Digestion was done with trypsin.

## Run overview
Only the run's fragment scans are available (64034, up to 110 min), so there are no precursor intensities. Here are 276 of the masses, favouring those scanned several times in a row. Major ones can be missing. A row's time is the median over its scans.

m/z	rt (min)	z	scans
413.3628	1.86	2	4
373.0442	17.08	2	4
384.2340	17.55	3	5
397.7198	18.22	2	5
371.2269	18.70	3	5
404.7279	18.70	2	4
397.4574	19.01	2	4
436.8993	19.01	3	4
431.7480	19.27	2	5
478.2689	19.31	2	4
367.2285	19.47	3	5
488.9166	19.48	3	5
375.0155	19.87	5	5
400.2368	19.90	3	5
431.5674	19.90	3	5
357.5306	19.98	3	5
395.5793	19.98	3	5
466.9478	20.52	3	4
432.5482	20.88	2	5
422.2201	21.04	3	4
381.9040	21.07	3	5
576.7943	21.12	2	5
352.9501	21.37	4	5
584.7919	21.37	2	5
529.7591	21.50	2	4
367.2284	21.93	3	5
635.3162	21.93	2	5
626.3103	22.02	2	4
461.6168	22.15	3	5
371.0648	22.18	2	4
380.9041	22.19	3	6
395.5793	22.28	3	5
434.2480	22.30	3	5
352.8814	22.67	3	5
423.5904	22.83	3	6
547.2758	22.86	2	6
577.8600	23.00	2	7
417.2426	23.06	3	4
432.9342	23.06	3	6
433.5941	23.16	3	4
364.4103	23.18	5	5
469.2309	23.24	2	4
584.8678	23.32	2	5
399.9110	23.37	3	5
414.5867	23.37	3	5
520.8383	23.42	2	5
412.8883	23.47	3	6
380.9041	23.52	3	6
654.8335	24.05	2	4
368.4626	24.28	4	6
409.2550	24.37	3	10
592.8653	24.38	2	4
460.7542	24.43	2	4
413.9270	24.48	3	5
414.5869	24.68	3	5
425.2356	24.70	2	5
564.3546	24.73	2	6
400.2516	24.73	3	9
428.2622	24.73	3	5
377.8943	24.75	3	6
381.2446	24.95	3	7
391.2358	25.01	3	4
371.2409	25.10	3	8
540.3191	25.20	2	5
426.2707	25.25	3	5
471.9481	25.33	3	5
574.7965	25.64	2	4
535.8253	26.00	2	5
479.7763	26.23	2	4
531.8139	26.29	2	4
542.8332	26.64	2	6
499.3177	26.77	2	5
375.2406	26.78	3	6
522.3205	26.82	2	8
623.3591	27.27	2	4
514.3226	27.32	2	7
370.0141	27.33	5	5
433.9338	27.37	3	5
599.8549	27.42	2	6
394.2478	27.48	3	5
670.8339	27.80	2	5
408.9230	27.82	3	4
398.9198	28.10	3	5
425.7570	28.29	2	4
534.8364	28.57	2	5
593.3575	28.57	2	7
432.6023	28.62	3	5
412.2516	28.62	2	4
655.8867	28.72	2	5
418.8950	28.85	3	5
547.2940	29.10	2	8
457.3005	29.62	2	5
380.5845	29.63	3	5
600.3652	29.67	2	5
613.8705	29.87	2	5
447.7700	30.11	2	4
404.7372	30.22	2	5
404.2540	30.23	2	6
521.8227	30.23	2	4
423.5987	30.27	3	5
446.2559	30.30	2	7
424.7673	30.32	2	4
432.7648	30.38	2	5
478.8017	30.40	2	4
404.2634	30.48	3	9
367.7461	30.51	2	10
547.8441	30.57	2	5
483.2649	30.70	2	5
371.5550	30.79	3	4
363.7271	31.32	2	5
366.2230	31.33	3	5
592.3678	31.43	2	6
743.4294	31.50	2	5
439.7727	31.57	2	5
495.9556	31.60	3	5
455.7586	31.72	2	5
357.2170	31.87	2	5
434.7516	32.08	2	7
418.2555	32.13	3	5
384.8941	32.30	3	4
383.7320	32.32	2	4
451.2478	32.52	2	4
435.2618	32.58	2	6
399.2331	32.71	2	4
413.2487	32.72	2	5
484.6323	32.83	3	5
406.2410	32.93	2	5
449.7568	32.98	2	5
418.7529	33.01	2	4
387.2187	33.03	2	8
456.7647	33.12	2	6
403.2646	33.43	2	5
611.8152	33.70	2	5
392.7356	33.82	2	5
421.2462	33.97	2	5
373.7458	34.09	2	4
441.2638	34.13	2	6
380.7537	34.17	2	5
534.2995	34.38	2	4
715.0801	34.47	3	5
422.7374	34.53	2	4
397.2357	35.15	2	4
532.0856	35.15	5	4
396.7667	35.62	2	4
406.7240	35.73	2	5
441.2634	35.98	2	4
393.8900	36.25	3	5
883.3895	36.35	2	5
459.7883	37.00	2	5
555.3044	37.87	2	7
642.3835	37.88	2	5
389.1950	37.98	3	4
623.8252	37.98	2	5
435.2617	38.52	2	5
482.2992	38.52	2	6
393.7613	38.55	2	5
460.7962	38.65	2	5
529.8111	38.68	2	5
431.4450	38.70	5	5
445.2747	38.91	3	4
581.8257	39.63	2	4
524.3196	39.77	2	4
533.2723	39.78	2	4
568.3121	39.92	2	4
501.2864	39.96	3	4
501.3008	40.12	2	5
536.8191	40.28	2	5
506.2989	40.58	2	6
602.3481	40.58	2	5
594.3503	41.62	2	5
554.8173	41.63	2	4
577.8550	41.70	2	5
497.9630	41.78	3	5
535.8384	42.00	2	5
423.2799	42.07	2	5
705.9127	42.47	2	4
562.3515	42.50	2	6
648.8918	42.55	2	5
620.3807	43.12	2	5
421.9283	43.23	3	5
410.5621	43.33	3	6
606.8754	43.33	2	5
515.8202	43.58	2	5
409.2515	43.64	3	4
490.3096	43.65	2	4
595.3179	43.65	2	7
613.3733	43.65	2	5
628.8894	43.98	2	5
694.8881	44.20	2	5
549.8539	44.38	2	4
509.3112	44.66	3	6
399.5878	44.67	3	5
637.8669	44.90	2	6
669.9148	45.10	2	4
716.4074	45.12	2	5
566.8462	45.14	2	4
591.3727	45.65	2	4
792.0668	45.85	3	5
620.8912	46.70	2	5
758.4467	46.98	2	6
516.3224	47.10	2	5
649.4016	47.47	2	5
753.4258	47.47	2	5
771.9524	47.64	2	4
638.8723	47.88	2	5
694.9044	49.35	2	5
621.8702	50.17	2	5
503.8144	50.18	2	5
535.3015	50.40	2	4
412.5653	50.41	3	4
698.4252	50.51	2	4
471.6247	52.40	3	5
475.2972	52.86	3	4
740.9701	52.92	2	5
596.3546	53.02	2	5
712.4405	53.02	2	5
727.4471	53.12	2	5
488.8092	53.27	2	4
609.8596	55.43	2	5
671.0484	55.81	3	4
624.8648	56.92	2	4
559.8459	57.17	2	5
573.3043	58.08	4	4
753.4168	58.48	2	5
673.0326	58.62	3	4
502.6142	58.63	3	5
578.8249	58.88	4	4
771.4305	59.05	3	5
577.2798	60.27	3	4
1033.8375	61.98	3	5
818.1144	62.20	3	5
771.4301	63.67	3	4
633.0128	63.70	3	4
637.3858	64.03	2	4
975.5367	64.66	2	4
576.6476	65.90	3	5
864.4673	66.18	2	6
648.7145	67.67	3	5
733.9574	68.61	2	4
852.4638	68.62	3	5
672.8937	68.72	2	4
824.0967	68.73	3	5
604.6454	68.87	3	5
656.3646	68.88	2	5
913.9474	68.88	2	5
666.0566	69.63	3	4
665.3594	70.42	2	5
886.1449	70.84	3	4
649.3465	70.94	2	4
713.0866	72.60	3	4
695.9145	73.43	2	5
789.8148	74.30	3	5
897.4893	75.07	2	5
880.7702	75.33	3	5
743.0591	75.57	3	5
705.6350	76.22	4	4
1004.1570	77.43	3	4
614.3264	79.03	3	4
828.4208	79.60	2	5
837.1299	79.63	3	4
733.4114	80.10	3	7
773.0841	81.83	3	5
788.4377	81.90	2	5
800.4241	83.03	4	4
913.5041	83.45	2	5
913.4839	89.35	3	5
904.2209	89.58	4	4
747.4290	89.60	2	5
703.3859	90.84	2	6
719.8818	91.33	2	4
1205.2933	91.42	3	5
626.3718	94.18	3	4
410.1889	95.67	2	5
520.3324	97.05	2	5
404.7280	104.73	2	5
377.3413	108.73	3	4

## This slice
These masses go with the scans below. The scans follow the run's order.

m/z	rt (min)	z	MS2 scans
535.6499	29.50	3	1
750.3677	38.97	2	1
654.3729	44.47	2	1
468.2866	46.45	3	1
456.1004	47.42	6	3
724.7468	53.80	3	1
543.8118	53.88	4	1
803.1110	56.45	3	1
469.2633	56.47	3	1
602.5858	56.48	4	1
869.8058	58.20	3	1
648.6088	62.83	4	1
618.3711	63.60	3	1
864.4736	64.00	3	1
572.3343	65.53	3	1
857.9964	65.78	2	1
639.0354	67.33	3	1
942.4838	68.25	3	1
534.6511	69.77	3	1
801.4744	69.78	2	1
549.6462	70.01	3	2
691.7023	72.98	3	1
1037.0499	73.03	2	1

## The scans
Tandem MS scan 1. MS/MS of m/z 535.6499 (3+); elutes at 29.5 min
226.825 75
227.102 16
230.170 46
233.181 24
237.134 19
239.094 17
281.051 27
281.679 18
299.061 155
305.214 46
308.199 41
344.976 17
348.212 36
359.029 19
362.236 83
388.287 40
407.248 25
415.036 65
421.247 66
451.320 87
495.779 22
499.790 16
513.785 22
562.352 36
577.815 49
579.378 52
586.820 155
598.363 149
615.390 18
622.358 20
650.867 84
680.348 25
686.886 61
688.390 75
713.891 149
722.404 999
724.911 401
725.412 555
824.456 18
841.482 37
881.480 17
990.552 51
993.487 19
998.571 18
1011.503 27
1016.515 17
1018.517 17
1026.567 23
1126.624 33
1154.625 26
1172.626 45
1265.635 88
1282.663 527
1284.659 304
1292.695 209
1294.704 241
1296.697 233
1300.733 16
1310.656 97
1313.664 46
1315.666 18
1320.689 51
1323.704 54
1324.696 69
Ions assigned:
y2-NH3++	281.68
whole tag	305.21
b3++	308.20
b4-NH3++	348.21
b1+	362.24
b5++	421.25
y1+	451.32
y6++	495.78
b7++	513.79
y2-NH3+	562.35
b8++	577.82
y2+	579.38
b3-NH3+	598.36
b3+	615.39
y8++	622.36
b5-NH3+	824.46
b5+	841.48
b6-NH3+	881.48
y6+	990.55
a7+	998.57
b7+	1026.57
a8+	1126.62
b8+	1154.63
Interpretation: [TMTpro]-GPRPEGQQK[TMTpro]
Probability correct: 90%

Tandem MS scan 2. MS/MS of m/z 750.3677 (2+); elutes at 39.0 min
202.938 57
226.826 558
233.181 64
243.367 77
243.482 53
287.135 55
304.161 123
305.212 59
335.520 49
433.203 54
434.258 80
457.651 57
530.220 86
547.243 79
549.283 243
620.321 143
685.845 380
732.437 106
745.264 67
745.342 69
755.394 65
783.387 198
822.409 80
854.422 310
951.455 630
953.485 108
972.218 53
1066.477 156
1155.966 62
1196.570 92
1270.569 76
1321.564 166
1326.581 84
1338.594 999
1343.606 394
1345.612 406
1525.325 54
Ions assigned:
y2-NH3+	287.14
y2+	304.16
whole tag	305.21
y3+	433.20
b1+	434.26
y4-NH3+	530.22
y4+	547.24
b2+	549.28
b3+	620.32
b4+	783.39
b5+	854.42
y8+	951.46
b6+	953.49
y9+	1066.48
b8+	1196.57
Interpretation: [TMTpro]-EDAYAVNERE
Probability correct: 99%

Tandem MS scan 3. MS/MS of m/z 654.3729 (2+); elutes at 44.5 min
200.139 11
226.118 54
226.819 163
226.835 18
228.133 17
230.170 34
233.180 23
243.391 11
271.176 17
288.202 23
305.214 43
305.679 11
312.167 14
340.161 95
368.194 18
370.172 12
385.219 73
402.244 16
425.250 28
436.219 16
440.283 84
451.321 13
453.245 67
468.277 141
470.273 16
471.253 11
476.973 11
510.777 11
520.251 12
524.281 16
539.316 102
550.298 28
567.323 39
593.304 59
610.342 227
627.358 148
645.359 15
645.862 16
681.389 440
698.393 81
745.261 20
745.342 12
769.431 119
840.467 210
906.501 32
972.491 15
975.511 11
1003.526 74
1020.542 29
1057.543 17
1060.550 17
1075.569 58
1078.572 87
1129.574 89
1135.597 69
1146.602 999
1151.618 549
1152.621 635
Ions assigned:
y2-NH3+	271.18
y2+	288.20
whole tag	305.21
int PQN	340.16
int AAPQ	368.19
y7++	385.22
y3+	402.24
a1+	440.28
int PQNL	453.25
b1+	468.28
b2+	539.32
y5+	627.36
precursor-NH3++	645.86
b4+	681.39
y6+	698.39
y7+	769.43
y8+	840.47
b6+	906.50
b7+	1020.54
Interpretation: [TMTpro]-YAAAPQNLR
Probability correct: 99%

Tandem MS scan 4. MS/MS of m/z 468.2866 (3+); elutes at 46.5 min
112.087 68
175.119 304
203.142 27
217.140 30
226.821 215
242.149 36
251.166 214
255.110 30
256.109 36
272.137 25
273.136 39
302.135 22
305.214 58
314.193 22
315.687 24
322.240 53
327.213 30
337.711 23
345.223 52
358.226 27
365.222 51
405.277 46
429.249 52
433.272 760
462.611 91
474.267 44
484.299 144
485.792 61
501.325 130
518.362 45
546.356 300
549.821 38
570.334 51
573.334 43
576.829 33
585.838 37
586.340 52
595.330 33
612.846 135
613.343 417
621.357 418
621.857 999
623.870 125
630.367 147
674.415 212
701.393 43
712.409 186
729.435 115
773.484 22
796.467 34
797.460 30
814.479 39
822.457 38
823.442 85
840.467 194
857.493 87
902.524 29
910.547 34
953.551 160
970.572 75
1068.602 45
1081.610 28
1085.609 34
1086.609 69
Ions assigned:
imm. R-NH3	112.09
y1+	175.12
int IQ	242.15
y4++	251.17
whole tag	305.21
y2-NH3+	314.19
y5++	315.69
int GLR	327.21
y6++	365.22
a1+	405.28
y7++	429.25
b1+	433.27
precursor-NH3+++	462.61
y4-NH3+	484.30
y8++	485.79
y4+	501.33
a2+	518.36
b2+	546.36
y5-NH3+	613.34
y5+	630.37
b3+	674.42
y6-NH3+	712.41
y6+	729.44
b4+	773.48
y7-NH3+	840.47
y7+	857.49
b5+	902.52
y8-NH3+	953.55
y8+	970.57
Interpretation: [TMTpro]-QIQVEGLRR
Probability correct: 99%

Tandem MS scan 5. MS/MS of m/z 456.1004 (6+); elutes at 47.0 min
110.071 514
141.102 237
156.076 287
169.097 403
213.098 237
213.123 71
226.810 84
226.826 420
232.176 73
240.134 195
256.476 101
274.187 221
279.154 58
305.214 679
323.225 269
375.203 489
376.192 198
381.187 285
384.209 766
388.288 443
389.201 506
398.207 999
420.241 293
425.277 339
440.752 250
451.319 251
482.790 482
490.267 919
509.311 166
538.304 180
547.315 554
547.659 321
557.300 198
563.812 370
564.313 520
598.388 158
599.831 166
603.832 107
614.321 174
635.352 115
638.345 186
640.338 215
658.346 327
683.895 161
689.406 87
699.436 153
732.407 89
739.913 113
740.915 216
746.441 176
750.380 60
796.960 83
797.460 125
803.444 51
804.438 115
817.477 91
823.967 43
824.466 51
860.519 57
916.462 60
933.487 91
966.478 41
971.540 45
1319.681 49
Ions assigned:
imm. H	110.07
b2++	279.15
whole tag	305.21
b4-H2O++	389.20
b4++	398.21
b1+	420.24
y4++	425.28
y5++	482.79
b6++	490.27
y7+++	509.31
y6-H2O++	538.30
y6++	547.32
b2+	557.30
b8++	603.83
b3-H2O+	640.34
b3+	658.35
Interpretation: [TMTpro]-DHTHLALNK[TMTpro]EDEK[TMTpro]IR
Probability correct: 99%

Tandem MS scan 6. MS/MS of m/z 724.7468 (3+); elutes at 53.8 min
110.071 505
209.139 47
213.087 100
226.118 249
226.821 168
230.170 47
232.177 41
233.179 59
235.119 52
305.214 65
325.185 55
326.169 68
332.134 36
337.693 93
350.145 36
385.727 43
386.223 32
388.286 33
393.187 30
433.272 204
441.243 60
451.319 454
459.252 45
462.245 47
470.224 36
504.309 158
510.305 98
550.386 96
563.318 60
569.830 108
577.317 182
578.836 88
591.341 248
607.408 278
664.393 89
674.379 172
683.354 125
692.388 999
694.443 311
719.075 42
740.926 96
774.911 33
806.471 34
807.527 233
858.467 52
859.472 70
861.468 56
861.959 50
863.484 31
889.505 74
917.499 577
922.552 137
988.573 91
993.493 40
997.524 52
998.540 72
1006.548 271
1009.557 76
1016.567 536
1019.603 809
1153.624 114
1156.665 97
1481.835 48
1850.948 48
Ions assigned:
imm. H	110.07
int PD	213.09
int PQ	226.12
int HP	235.12
whole tag	305.21
int PQV	325.19
int PDL	326.17
int HPD	350.15
b1+	433.27
y1+	451.32
int PQVH	462.25
int PDLSG	470.22
b2+	504.31
y7++	510.31
y2+	550.39
y8-H2O++	569.83
b8++	577.32
y8++	578.84
b3+	591.34
y3+	607.41
a4+	664.39
b4-H2O+	674.38
b10++	683.35
b4+	692.39
y4+	694.44
precursor-NH3+++	719.08
y11++	740.93
y5+	807.53
a6+	889.51
b6+	917.50
y6+	922.55
a7+	988.57
b7+	1016.57
y7+	1019.60
b8+	1153.62
y8+	1156.67
Interpretation: [TMTpro]-QASTPQVHPDLSGVK[TMTpro]
Probability correct: 99%

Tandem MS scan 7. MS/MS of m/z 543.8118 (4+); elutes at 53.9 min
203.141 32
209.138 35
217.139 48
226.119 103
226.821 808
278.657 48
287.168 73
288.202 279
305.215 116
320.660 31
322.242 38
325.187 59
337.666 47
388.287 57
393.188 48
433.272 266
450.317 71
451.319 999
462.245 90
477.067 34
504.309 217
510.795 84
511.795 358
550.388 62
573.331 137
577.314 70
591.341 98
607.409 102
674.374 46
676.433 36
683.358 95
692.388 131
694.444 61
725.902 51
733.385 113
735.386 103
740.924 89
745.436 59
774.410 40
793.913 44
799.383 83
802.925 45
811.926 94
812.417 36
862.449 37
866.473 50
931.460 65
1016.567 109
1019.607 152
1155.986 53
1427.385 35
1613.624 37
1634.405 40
The same neutral mass as scan 6, at another charge and at about the same time. Recurring here: scan 6's b8++, b10++, y1+, y2+, y3+, y4+, y7+ and y11++.
Ions assigned:
int PQ	226.12
whole tag	305.22
int PQV	325.19
b1+	433.27
y1+	451.32
int PQVH	462.25
b2+	504.31
y2+	550.39
b3-H2O+	573.33
b8++	577.31
b3+	591.34
y3+	607.41
b4-H2O+	674.37
y4-H2O+	676.43
b10++	683.36
b4+	692.39
y4+	694.44
y11++	740.92
b12-H2O++	774.41
b13-H2O++	802.93
b13++	811.93
b7+	1016.57
y7+	1019.61
Interpretation: [TMTpro]-QASTPQVHPDLSGVK[TMTpro]
Probability correct: 99%

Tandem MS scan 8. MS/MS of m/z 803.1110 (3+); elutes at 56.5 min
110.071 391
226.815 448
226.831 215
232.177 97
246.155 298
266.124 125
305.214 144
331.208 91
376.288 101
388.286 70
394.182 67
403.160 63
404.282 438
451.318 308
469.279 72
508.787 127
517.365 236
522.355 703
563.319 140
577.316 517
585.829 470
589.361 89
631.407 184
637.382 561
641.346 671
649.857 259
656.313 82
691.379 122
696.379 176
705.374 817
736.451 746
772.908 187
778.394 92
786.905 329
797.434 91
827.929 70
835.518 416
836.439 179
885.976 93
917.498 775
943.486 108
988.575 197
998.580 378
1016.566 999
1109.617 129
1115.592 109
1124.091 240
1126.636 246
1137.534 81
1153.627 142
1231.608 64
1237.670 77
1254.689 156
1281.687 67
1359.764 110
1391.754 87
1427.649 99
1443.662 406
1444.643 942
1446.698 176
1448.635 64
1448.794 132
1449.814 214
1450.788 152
Ions assigned:
imm. H	110.07
int HQ	266.12
whole tag	305.21
a1+	376.29
int HQQ	394.18
b1+	404.28
y1+	451.32
b2+	517.37
y2+	522.36
b8++	577.32
b3+	631.41
y3+	637.38
b9++	641.35
y9++	696.38
b10++	705.37
y4+	736.45
b11-NH3++	778.39
b11++	786.91
precursor-NH3+++	797.43
b12-NH3++	827.93
y5+	835.52
b12++	836.44
b13++	885.98
b6+	917.50
b14++	943.49
a7+	988.58
y6+	998.58
b7+	1016.57
y7-NH3+	1109.62
y7+	1126.64
b8+	1153.63
y8-NH3+	1237.67
y8+	1254.69
b9+	1281.69
y9+	1391.75
Interpretation: [TMTpro]-VINGDNVHQQYVVDAK[TMTpro]
Probability correct: 99%

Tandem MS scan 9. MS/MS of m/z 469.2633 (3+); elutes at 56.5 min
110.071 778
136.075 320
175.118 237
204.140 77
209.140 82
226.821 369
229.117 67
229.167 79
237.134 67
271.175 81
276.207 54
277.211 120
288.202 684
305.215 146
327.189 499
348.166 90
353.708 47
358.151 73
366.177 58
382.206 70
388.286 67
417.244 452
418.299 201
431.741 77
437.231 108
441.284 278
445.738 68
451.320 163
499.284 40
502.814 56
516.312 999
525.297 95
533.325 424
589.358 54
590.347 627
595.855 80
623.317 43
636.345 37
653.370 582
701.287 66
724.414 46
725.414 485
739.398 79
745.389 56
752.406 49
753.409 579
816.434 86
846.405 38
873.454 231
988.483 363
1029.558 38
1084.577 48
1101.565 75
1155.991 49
Ions assigned:
imm. H	110.07
imm. Y	136.08
y1+	175.12
int HV-CO	209.14
int VE	229.12
int HV	237.13
y2-NH3+	271.18
y2+	288.20
whole tag	305.22
y5++	327.19
int HVE-H2O	348.17
int GYH	358.15
int HVE	366.18
y3+	417.24
b1+	418.30
y7++	437.23
b5++	445.74
y4-NH3+	499.28
y4+	516.31
b2+	533.33
b3+	590.35
y5-NH3+	636.35
y5+	653.37
a4+	725.41
b4+	753.41
y6+	816.43
y7+	873.45
y8+	988.48
Interpretation: [TMTpro]-LDGYHVEIR
Probability correct: 99%

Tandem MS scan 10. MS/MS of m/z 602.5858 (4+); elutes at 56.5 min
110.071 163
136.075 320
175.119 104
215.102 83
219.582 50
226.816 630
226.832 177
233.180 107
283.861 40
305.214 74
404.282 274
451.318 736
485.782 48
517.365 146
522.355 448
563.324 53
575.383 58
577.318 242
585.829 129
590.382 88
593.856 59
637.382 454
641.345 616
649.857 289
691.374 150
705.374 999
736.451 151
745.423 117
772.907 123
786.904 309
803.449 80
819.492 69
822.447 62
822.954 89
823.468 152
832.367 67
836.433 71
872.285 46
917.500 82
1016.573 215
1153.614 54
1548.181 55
The same neutral mass as scan 8, at another charge and at about the same time. Shared peaks include scan 8's b9++, b10++, b11++, b12++, y1+, y2+, y3+ and y4+.
Ions assigned:
imm. H	110.07
imm. Y	136.08
int VD	215.10
whole tag	305.21
b1+	404.28
y1+	451.32
b2+	517.37
y2+	522.36
b8++	577.32
y3+	637.38
b9++	641.35
b10++	705.37
y4+	736.45
b11++	786.90
b5+	803.45
b12++	836.43
b6+	917.50
b7+	1016.57
b8+	1153.61
Interpretation: [TMTpro]-VINGDNVHQQYVVDAK[TMTpro]
Probability correct: 99%

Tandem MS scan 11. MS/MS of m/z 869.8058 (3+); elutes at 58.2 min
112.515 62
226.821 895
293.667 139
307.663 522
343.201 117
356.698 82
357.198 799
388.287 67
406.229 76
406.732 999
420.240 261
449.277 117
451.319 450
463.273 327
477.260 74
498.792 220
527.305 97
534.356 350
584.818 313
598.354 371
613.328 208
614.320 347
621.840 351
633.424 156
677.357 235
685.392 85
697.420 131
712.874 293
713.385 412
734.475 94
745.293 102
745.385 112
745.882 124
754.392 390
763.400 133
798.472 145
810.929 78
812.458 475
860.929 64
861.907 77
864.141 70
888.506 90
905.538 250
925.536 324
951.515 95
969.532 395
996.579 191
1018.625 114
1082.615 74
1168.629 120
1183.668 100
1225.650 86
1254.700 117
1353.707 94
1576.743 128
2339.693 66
Ions assigned:
b3++	307.66
b4++	357.20
b5++	406.73
b1+	420.24
y1+	451.32
b6++	463.27
b2+	477.26
b7++	498.79
b8++	527.31
y2-CH4SO+	534.36
b9++	584.82
y2+	598.35
b10++	613.33
b3+	614.32
y3-CH4SO+	633.42
b11++	677.36
a4+	685.39
y3+	697.42
b12++	712.87
b4+	713.39
y4-CH4SO+	734.48
b13-H2O++	754.39
b13++	763.40
y4+	798.47
b14-H2O++	810.93
b5+	812.46
y6-CH4SO+	905.54
b6+	925.54
y6-H2O+	951.52
y6+	969.53
b7+	996.58
y7-CH4SO+	1018.63
y7+	1082.62
b9+	1168.63
y8+	1183.67
b10+	1225.65
y9+	1254.70
b11+	1353.71
Interpretation: [TMTpro]-N[Deamidated]GHVVIAGDGQATLGNTVM[Oxidation]K[TMTpro]
Probability correct: 99%

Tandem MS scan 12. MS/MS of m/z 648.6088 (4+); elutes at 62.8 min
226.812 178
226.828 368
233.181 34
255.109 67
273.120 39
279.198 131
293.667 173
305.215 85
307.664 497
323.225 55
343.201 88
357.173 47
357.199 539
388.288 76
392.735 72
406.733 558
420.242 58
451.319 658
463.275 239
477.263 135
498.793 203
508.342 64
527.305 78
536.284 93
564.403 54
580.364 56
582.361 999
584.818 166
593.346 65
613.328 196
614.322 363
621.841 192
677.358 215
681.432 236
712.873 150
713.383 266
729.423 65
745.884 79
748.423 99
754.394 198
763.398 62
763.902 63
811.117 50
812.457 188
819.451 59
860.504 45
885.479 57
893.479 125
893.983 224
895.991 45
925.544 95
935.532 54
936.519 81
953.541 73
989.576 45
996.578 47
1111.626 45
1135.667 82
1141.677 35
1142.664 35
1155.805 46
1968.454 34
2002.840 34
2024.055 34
Against scan 11, the neutral mass is about 15.99 Da lighter. Shared peaks include scan 11's b7++, b8++, b9++, b10++, b11++, b12++, b13++ and y1+. Shifted by that mass: that scan's y2+ to 582.36, y3+ to 681.43, y6+ to 953.54.
Ions assigned:
int GNT-H2O	255.11
int GNT	273.12
whole tag	305.22
b3++	307.66
int ATLG	343.20
b4++	357.20
b5++	406.73
b1+	420.24
y1+	451.32
b6++	463.28
b2+	477.26
b7++	498.79
b8++	527.31
y2+	582.36
b9++	584.82
b10++	613.33
b3+	614.32
b11++	677.36
y3+	681.43
b12++	712.87
b4+	713.38
b13-H2O++	754.39
b13++	763.40
b13++ iso1	763.90
b5+	812.46
b6+	925.54
y6-H2O+	935.53
y6-NH3+	936.52
y6+	953.54
b7+	996.58
Interpretation: [TMTpro]-N[Deamidated]GHVVIAGDGQATLGNTVMK[TMTpro]
Probability correct: 99%

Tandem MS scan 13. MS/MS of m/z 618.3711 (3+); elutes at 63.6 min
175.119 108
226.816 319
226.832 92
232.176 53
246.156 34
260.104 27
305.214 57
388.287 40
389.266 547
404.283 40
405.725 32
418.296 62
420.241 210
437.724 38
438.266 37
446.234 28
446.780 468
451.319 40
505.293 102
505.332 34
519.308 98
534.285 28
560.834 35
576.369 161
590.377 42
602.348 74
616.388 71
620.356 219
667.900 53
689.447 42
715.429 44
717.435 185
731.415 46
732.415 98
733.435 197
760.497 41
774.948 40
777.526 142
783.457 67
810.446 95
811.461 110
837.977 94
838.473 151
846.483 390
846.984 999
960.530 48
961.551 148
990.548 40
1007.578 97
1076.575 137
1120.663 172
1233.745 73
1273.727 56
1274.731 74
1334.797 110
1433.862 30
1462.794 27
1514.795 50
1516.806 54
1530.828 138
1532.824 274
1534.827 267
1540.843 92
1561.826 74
Ions assigned:
y1+	175.12
whole tag	305.21
y4++	389.27
b1+	420.24
y5-NH3++	438.27
y5++	446.78
b2+	519.31
y7++	560.83
b3-H2O+	602.35
b3+	620.36
y9++	667.90
b4-H2O+	715.43
y10++	717.44
b4+	733.44
y4-NH3+	760.50
b9-NH3++	774.95
y4+	777.53
b9++	783.46
b6+	961.55
y6-NH3+	990.55
y6+	1007.58
b7+	1076.58
y7+	1120.66
y8+	1233.75
y9+	1334.80
y10+	1433.86
Interpretation: [TMTpro]-DVTIIDDGK[TMTpro]LR
Probability correct: 99%

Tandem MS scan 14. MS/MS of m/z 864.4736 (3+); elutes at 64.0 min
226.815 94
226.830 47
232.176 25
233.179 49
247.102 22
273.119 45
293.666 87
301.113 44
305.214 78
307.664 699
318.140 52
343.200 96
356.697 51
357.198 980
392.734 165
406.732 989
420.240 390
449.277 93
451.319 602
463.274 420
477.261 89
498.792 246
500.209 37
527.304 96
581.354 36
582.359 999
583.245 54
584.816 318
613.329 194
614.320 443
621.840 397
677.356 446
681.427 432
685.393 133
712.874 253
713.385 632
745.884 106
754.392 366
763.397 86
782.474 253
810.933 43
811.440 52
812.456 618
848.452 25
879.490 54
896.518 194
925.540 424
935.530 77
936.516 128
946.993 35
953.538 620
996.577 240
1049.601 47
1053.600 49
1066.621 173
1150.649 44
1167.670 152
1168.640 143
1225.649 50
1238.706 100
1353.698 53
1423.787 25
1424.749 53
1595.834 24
Same neutral mass as scan 12, in a different charge state. Recurring here: that scan's b10++, b11++, b12++, b13++, y1+, y2+, y3+ and y6+.
Ions assigned:
int GNT	273.12
int DGQ	301.11
whole tag	305.21
b3++	307.66
b4++	357.20
b5++	406.73
b1+	420.24
y1+	451.32
b6++	463.27
b2+	477.26
b7++	498.79
b8++	527.30
y2+	582.36
b9++	584.82
b10++	613.33
b3+	614.32
b11++	677.36
y3+	681.43
a4+	685.39
b12++	712.87
b4+	713.39
b13-H2O++	754.39
b13++	763.40
y4+	782.47
b14-H2O++	810.93
b14-H2O++ iso1	811.44
b5+	812.46
b15++	848.45
y5-NH3+	879.49
y5+	896.52
b6+	925.54
y6-H2O+	935.53
y6-NH3+	936.52
b17-H2O++	946.99
y6+	953.54
b7+	996.58
y7-NH3+	1049.60
b8+	1053.60
y7+	1066.62
y8-NH3+	1150.65
y8+	1167.67
b10+	1225.65
y9+	1238.71
b11+	1353.70
y11+	1423.79
b12+	1424.75
y13+	1595.83
Interpretation: [TMTpro]-N[Deamidated]GHVVIAGDGQATLGNTVMK[TMTpro]
Probability correct: 99%

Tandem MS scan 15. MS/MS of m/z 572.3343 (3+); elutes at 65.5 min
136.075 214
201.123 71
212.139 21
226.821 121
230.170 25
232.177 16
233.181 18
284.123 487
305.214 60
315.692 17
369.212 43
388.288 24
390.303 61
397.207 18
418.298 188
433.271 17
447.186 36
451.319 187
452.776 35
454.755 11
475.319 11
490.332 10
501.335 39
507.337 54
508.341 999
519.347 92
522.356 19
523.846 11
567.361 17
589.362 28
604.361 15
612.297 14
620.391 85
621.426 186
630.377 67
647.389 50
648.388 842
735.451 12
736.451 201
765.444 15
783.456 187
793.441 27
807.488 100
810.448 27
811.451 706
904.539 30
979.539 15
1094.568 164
Ions assigned:
imm. Y	136.08
int PAD	284.12
whole tag	305.21
a1+	390.30
int PADI	397.21
b1+	418.30
int YPAD	447.19
y1+	451.32
y6++	452.78
y2-H2O+	490.33
b2-H2O+	501.34
y2+	508.34
b2+	519.35
a3+	620.39
y3+	621.43
b3-H2O+	630.38
b3+	648.39
y4+	736.45
a4+	783.46
b4-H2O+	793.44
y5+	807.49
b4+	811.45
y6+	904.54
b6+	979.54
b7+	1094.57
Interpretation: [TMTpro]-ITEYPADIGK[TMTpro]
Probability correct: 99%

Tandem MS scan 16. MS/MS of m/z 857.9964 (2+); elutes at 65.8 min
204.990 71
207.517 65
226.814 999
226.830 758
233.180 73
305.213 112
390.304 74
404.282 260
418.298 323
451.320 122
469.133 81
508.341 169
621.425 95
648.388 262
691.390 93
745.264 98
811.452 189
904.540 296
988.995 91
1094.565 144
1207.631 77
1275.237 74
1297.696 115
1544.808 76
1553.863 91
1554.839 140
Same neutral mass as scan 15, in a different charge state and at about the same time. Recurring here: scan 15's b1+, b3+, b4+, b7+, y1+, y2+, y3+ and y6+.
Ions assigned:
whole tag	305.21
a1+	390.30
b1+	418.30
y1+	451.32
y2+	508.34
y3+	621.43
b3+	648.39
b4+	811.45
y6+	904.54
b7+	1094.57
y9+	1297.70
Interpretation: [TMTpro]-ITEYPADIGK[TMTpro]
Probability correct: 99%

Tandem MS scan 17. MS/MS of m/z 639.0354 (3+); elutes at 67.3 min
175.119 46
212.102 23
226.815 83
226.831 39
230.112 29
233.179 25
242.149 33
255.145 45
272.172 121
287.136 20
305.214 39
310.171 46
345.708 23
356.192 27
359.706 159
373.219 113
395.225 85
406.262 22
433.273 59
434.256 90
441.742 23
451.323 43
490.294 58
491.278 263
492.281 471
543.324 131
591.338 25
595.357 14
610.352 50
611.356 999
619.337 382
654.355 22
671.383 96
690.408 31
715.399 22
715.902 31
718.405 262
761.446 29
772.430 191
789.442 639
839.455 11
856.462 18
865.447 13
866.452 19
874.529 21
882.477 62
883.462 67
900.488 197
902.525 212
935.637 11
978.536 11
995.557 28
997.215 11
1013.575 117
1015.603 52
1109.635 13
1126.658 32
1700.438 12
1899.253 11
Ions assigned:
y1+	175.12
int QT-H2O	212.10
int QT	230.11
int LQ	242.15
y2-NH3+	255.15
y2+	272.17
int TQG	287.14
whole tag	305.21
y3-NH3+	356.19
y3+	373.22
b1+	433.27
y8-H2O++	441.74
b2+	490.29
y5+	543.32
a3+	591.34
b3+	619.34
y6-NH3+	654.36
y6+	671.38
a4+	690.41
b4+	718.41
a5+	761.45
y7+	772.43
b5+	789.44
a6+	874.53
y8-H2O+	882.48
y8-NH3+	883.46
y8+	900.49
b6+	902.53
y9-H2O+	995.56
y9+	1013.58
b7+	1015.60
y10-NH3+	1109.64
y10+	1126.66
Interpretation: [TMTpro]-QGEVAILQTQGLTPR
Probability correct: 99%

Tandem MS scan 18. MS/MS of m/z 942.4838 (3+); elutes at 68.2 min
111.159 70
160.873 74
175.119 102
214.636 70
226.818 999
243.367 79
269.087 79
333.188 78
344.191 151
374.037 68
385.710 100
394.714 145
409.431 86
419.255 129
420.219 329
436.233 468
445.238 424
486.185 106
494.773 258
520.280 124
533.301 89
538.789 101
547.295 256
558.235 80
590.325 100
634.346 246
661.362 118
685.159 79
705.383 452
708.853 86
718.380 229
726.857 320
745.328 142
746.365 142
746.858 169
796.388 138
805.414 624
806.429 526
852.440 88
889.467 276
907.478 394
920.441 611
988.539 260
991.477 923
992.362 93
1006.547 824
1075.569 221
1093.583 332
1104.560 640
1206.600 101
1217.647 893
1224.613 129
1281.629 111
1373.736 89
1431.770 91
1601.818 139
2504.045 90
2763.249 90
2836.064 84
Ions assigned:
y1+	175.12
y3+	333.19
b1+	419.26
y4+	420.22
b3+	533.30
y6+	590.33
b4+	634.35
y7+	661.36
b5+	705.38
y8+	718.38
y9+	805.41
b6+	806.43
b7-H2O+	889.47
b7+	907.48
y10+	920.44
b8-H2O+	988.54
y11+	991.48
b8+	1006.55
b9-H2O+	1075.57
b9+	1093.58
y12+	1104.56
b10-H2O+	1206.60
y13+	1217.65
b10+	1224.61
b11+	1281.63
y15+	1373.74
y18+	1601.82
Interpretation: [TMTpro]-NGGTATTVSMGNGGVLLADSGAAVSGTR
Probability correct: 99%

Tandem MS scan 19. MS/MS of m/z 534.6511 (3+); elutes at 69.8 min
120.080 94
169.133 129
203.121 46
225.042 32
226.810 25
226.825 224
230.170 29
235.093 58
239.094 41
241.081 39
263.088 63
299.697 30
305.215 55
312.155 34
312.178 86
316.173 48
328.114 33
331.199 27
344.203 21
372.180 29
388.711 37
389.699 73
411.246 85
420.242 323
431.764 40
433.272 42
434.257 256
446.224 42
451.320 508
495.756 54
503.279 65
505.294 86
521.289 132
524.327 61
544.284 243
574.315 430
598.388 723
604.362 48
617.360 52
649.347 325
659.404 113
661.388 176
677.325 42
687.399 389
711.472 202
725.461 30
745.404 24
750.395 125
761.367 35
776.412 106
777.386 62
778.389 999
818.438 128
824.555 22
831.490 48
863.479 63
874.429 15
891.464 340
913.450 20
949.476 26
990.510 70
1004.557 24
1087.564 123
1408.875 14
Ions assigned:
imm. F	120.08
y2++	299.70
whole tag	305.22
b1+	434.26
y1+	451.32
b2-H2O+	503.28
b2+	521.29
y2+	598.39
b3+	649.35
y3+	711.47
a4+	750.40
b4-NH3+	761.37
b4+	778.39
y4+	824.56
b6+	1004.56
Interpretation: [TMTpro]-ESQELLFK[TMTpro]
Probability correct: 99%
Likely also present: [TMTpro]-DPGLMMVPVDDHLVHR (4+, m/z 534.53): y2+ 312.18, y3+ 411.25, y4+ 524.33, b3+ 574.32, y5+ 661.39, b4+ 687.40, y6+ 776.41, b5+ 818.44, b6+ 949.48, y8+ 990.51, y9+ 1087.56

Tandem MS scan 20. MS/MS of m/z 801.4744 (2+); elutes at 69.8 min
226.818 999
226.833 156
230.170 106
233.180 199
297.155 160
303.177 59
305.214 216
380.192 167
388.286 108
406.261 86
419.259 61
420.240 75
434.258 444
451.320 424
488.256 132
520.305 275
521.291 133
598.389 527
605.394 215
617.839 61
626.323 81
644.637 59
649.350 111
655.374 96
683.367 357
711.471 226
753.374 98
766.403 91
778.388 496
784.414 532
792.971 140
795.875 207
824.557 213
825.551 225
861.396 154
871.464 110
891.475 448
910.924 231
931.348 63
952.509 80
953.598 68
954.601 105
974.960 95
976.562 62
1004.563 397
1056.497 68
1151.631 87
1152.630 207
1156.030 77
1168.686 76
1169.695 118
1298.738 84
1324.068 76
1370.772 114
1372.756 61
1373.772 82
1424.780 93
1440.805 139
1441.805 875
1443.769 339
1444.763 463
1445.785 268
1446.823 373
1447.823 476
Same neutral mass as scan 19, at another charge and at about the same time. Shared peaks include scan 19's b2+, b3+, b4+, b6+, y1+, y2+, y3+ and y4+.
Ions assigned:
whole tag	305.21
a1+	406.26
b1+	434.26
y1+	451.32
b2+	521.29
y2+	598.39
b3+	649.35
y3+	711.47
b4+	778.39
precursor-NH3++	792.97
y4+	824.56
b5+	891.48
y5+	953.60
a6+	976.56
b6+	1004.56
b7+	1151.63
y7+	1168.69
Interpretation: [TMTpro]-ESQELLFK[TMTpro]
Probability correct: 99%

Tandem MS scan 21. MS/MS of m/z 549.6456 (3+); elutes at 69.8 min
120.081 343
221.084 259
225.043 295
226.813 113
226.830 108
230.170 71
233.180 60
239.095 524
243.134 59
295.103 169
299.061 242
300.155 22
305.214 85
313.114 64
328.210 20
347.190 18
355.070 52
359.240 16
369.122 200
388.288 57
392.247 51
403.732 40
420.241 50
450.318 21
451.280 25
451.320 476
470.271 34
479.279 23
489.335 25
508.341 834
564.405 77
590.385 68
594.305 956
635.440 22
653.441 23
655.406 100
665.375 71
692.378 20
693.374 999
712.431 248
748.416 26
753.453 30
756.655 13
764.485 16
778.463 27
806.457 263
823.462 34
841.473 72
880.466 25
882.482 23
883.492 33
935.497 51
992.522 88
Ions assigned:
imm. F	120.08
int LE	243.13
int LEG	300.16
whole tag	305.21
y3++	328.21
b1+	392.25
a2+	451.28
y1+	451.32
b2+	479.28
y2+	508.34
b3+	594.31
y3+	655.41
a4+	665.38
b4+	693.37
y4+	712.43
a5+	778.46
b5+	806.46
y5-H2O+	823.46
y5+	841.47
b6+	935.50
b7+	992.52
Interpretation: [TMTpro]-SSDVLEGFGK[TMTpro]
Probability correct: 99%

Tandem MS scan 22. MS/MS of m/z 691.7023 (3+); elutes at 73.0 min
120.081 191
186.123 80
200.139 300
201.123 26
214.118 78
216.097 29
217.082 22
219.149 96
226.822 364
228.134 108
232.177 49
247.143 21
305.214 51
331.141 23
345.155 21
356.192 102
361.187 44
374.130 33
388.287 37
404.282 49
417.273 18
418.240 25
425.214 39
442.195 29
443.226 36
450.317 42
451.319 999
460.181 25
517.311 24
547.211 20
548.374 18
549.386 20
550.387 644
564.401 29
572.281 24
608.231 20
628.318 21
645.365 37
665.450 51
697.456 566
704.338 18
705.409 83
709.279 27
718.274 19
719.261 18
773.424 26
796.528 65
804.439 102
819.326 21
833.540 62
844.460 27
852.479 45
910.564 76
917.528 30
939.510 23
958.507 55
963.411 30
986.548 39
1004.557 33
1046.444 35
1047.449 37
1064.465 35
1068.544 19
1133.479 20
Ions assigned:
imm. F	120.08
int VN-CO	186.12
a2+	200.14
int TV	201.12
int VN	214.12
int QS	216.10
int DT	217.08
int VF-CO	219.15
b2+	228.13
int VF	247.14
whole tag	305.21
b3+	356.19
int NVF	361.19
int NSGD	374.13
b4-H2O+	425.21
b4+	443.23
y1+	451.32
y2+	550.39
b5-H2O+	572.28
y3+	697.46
b6+	704.34
y4+	796.53
y5+	910.56
b9+	963.41
b10-H2O+	1046.44
b10-NH3+	1047.45
b10+	1064.47
Interpretation: NIQSFNSGDTVNVFVK[TMTpro]
Probability correct: 99%

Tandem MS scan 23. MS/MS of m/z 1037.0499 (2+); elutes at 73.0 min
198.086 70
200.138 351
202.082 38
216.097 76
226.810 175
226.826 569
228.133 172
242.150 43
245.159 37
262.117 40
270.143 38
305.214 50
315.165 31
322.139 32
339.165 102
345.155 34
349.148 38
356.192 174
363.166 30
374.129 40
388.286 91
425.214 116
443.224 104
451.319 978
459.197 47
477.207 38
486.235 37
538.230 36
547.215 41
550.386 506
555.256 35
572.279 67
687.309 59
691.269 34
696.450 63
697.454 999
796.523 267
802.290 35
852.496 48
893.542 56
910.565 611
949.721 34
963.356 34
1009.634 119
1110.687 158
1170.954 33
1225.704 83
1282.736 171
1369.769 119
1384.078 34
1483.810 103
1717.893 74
The same neutral mass as scan 22, in a different charge state and at about the same time. The peaks in common include that scan's b2+, b3+, b4+, y1+, y2+, y3+, y4+ and y5+.
Ions assigned:
int QS-H2O	198.09
a2+	200.14
int NS	202.08
int QS	216.10
b2+	228.13
int IQ	242.15
int FN	262.12
whole tag	305.21
int TVN	315.17
b3-NH3+	339.17
int QSF-H2O	345.16
int SFN	349.15
b3+	356.19
int QSF	363.17
int NSGD	374.13
b4-H2O+	425.21
b4+	443.22
y1+	451.32
int QSFN	477.21
y2+	550.39
b5-H2O+	572.28
b6-NH3+	687.31
y3+	697.45
y4+	796.52
y5-NH3+	893.54
y5+	910.57
y6+	1009.63
y7+	1110.69
y8+	1225.70
y9+	1282.74
y10+	1369.77
y11+	1483.81
y13+	1717.89
Interpretation: NIQSFNSGDTVNVFVK[TMTpro]
Probability correct: 99%

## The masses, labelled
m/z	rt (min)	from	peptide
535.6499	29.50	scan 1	[TMTpro]-GPRPEGQQK[TMTpro]
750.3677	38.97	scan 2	[TMTpro]-EDAYAVNERE
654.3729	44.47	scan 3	[TMTpro]-YAAAPQNLR
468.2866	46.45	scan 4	[TMTpro]-QIQVEGLRR
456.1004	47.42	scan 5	[TMTpro]-DHTHLALNK[TMTpro]EDEK[TMTpro]IR
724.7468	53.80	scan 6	[TMTpro]-QASTPQVHPDLSGVK[TMTpro]
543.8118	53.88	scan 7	[TMTpro]-QASTPQVHPDLSGVK[TMTpro]
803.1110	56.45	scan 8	[TMTpro]-VINGDNVHQQYVVDAK[TMTpro]
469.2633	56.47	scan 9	[TMTpro]-LDGYHVEIR
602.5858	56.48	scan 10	[TMTpro]-VINGDNVHQQYVVDAK[TMTpro]
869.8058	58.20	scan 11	[TMTpro]-N[Deamidated]GHVVIAGDGQATLGNTVM[Oxidation]K[TMTpro]
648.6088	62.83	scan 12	[TMTpro]-N[Deamidated]GHVVIAGDGQATLGNTVMK[TMTpro]
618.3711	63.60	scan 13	[TMTpro]-DVTIIDDGK[TMTpro]LR
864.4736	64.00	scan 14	[TMTpro]-N[Deamidated]GHVVIAGDGQATLGNTVMK[TMTpro]
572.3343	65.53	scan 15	[TMTpro]-ITEYPADIGK[TMTpro]
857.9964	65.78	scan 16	[TMTpro]-ITEYPADIGK[TMTpro]
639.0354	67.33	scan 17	[TMTpro]-QGEVAILQTQGLTPR
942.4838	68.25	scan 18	[TMTpro]-NGGTATTVSMGNGGVLLADSGAAVSGTR
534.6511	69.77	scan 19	[TMTpro]-ESQELLFK[TMTpro]
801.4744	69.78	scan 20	[TMTpro]-ESQELLFK[TMTpro]
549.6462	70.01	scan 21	[TMTpro]-SSDVLEGFGK[TMTpro]
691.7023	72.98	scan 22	NIQSFNSGDTVNVFVK[TMTpro]
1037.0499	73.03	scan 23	NIQSFNSGDTVNVFVK[TMTpro]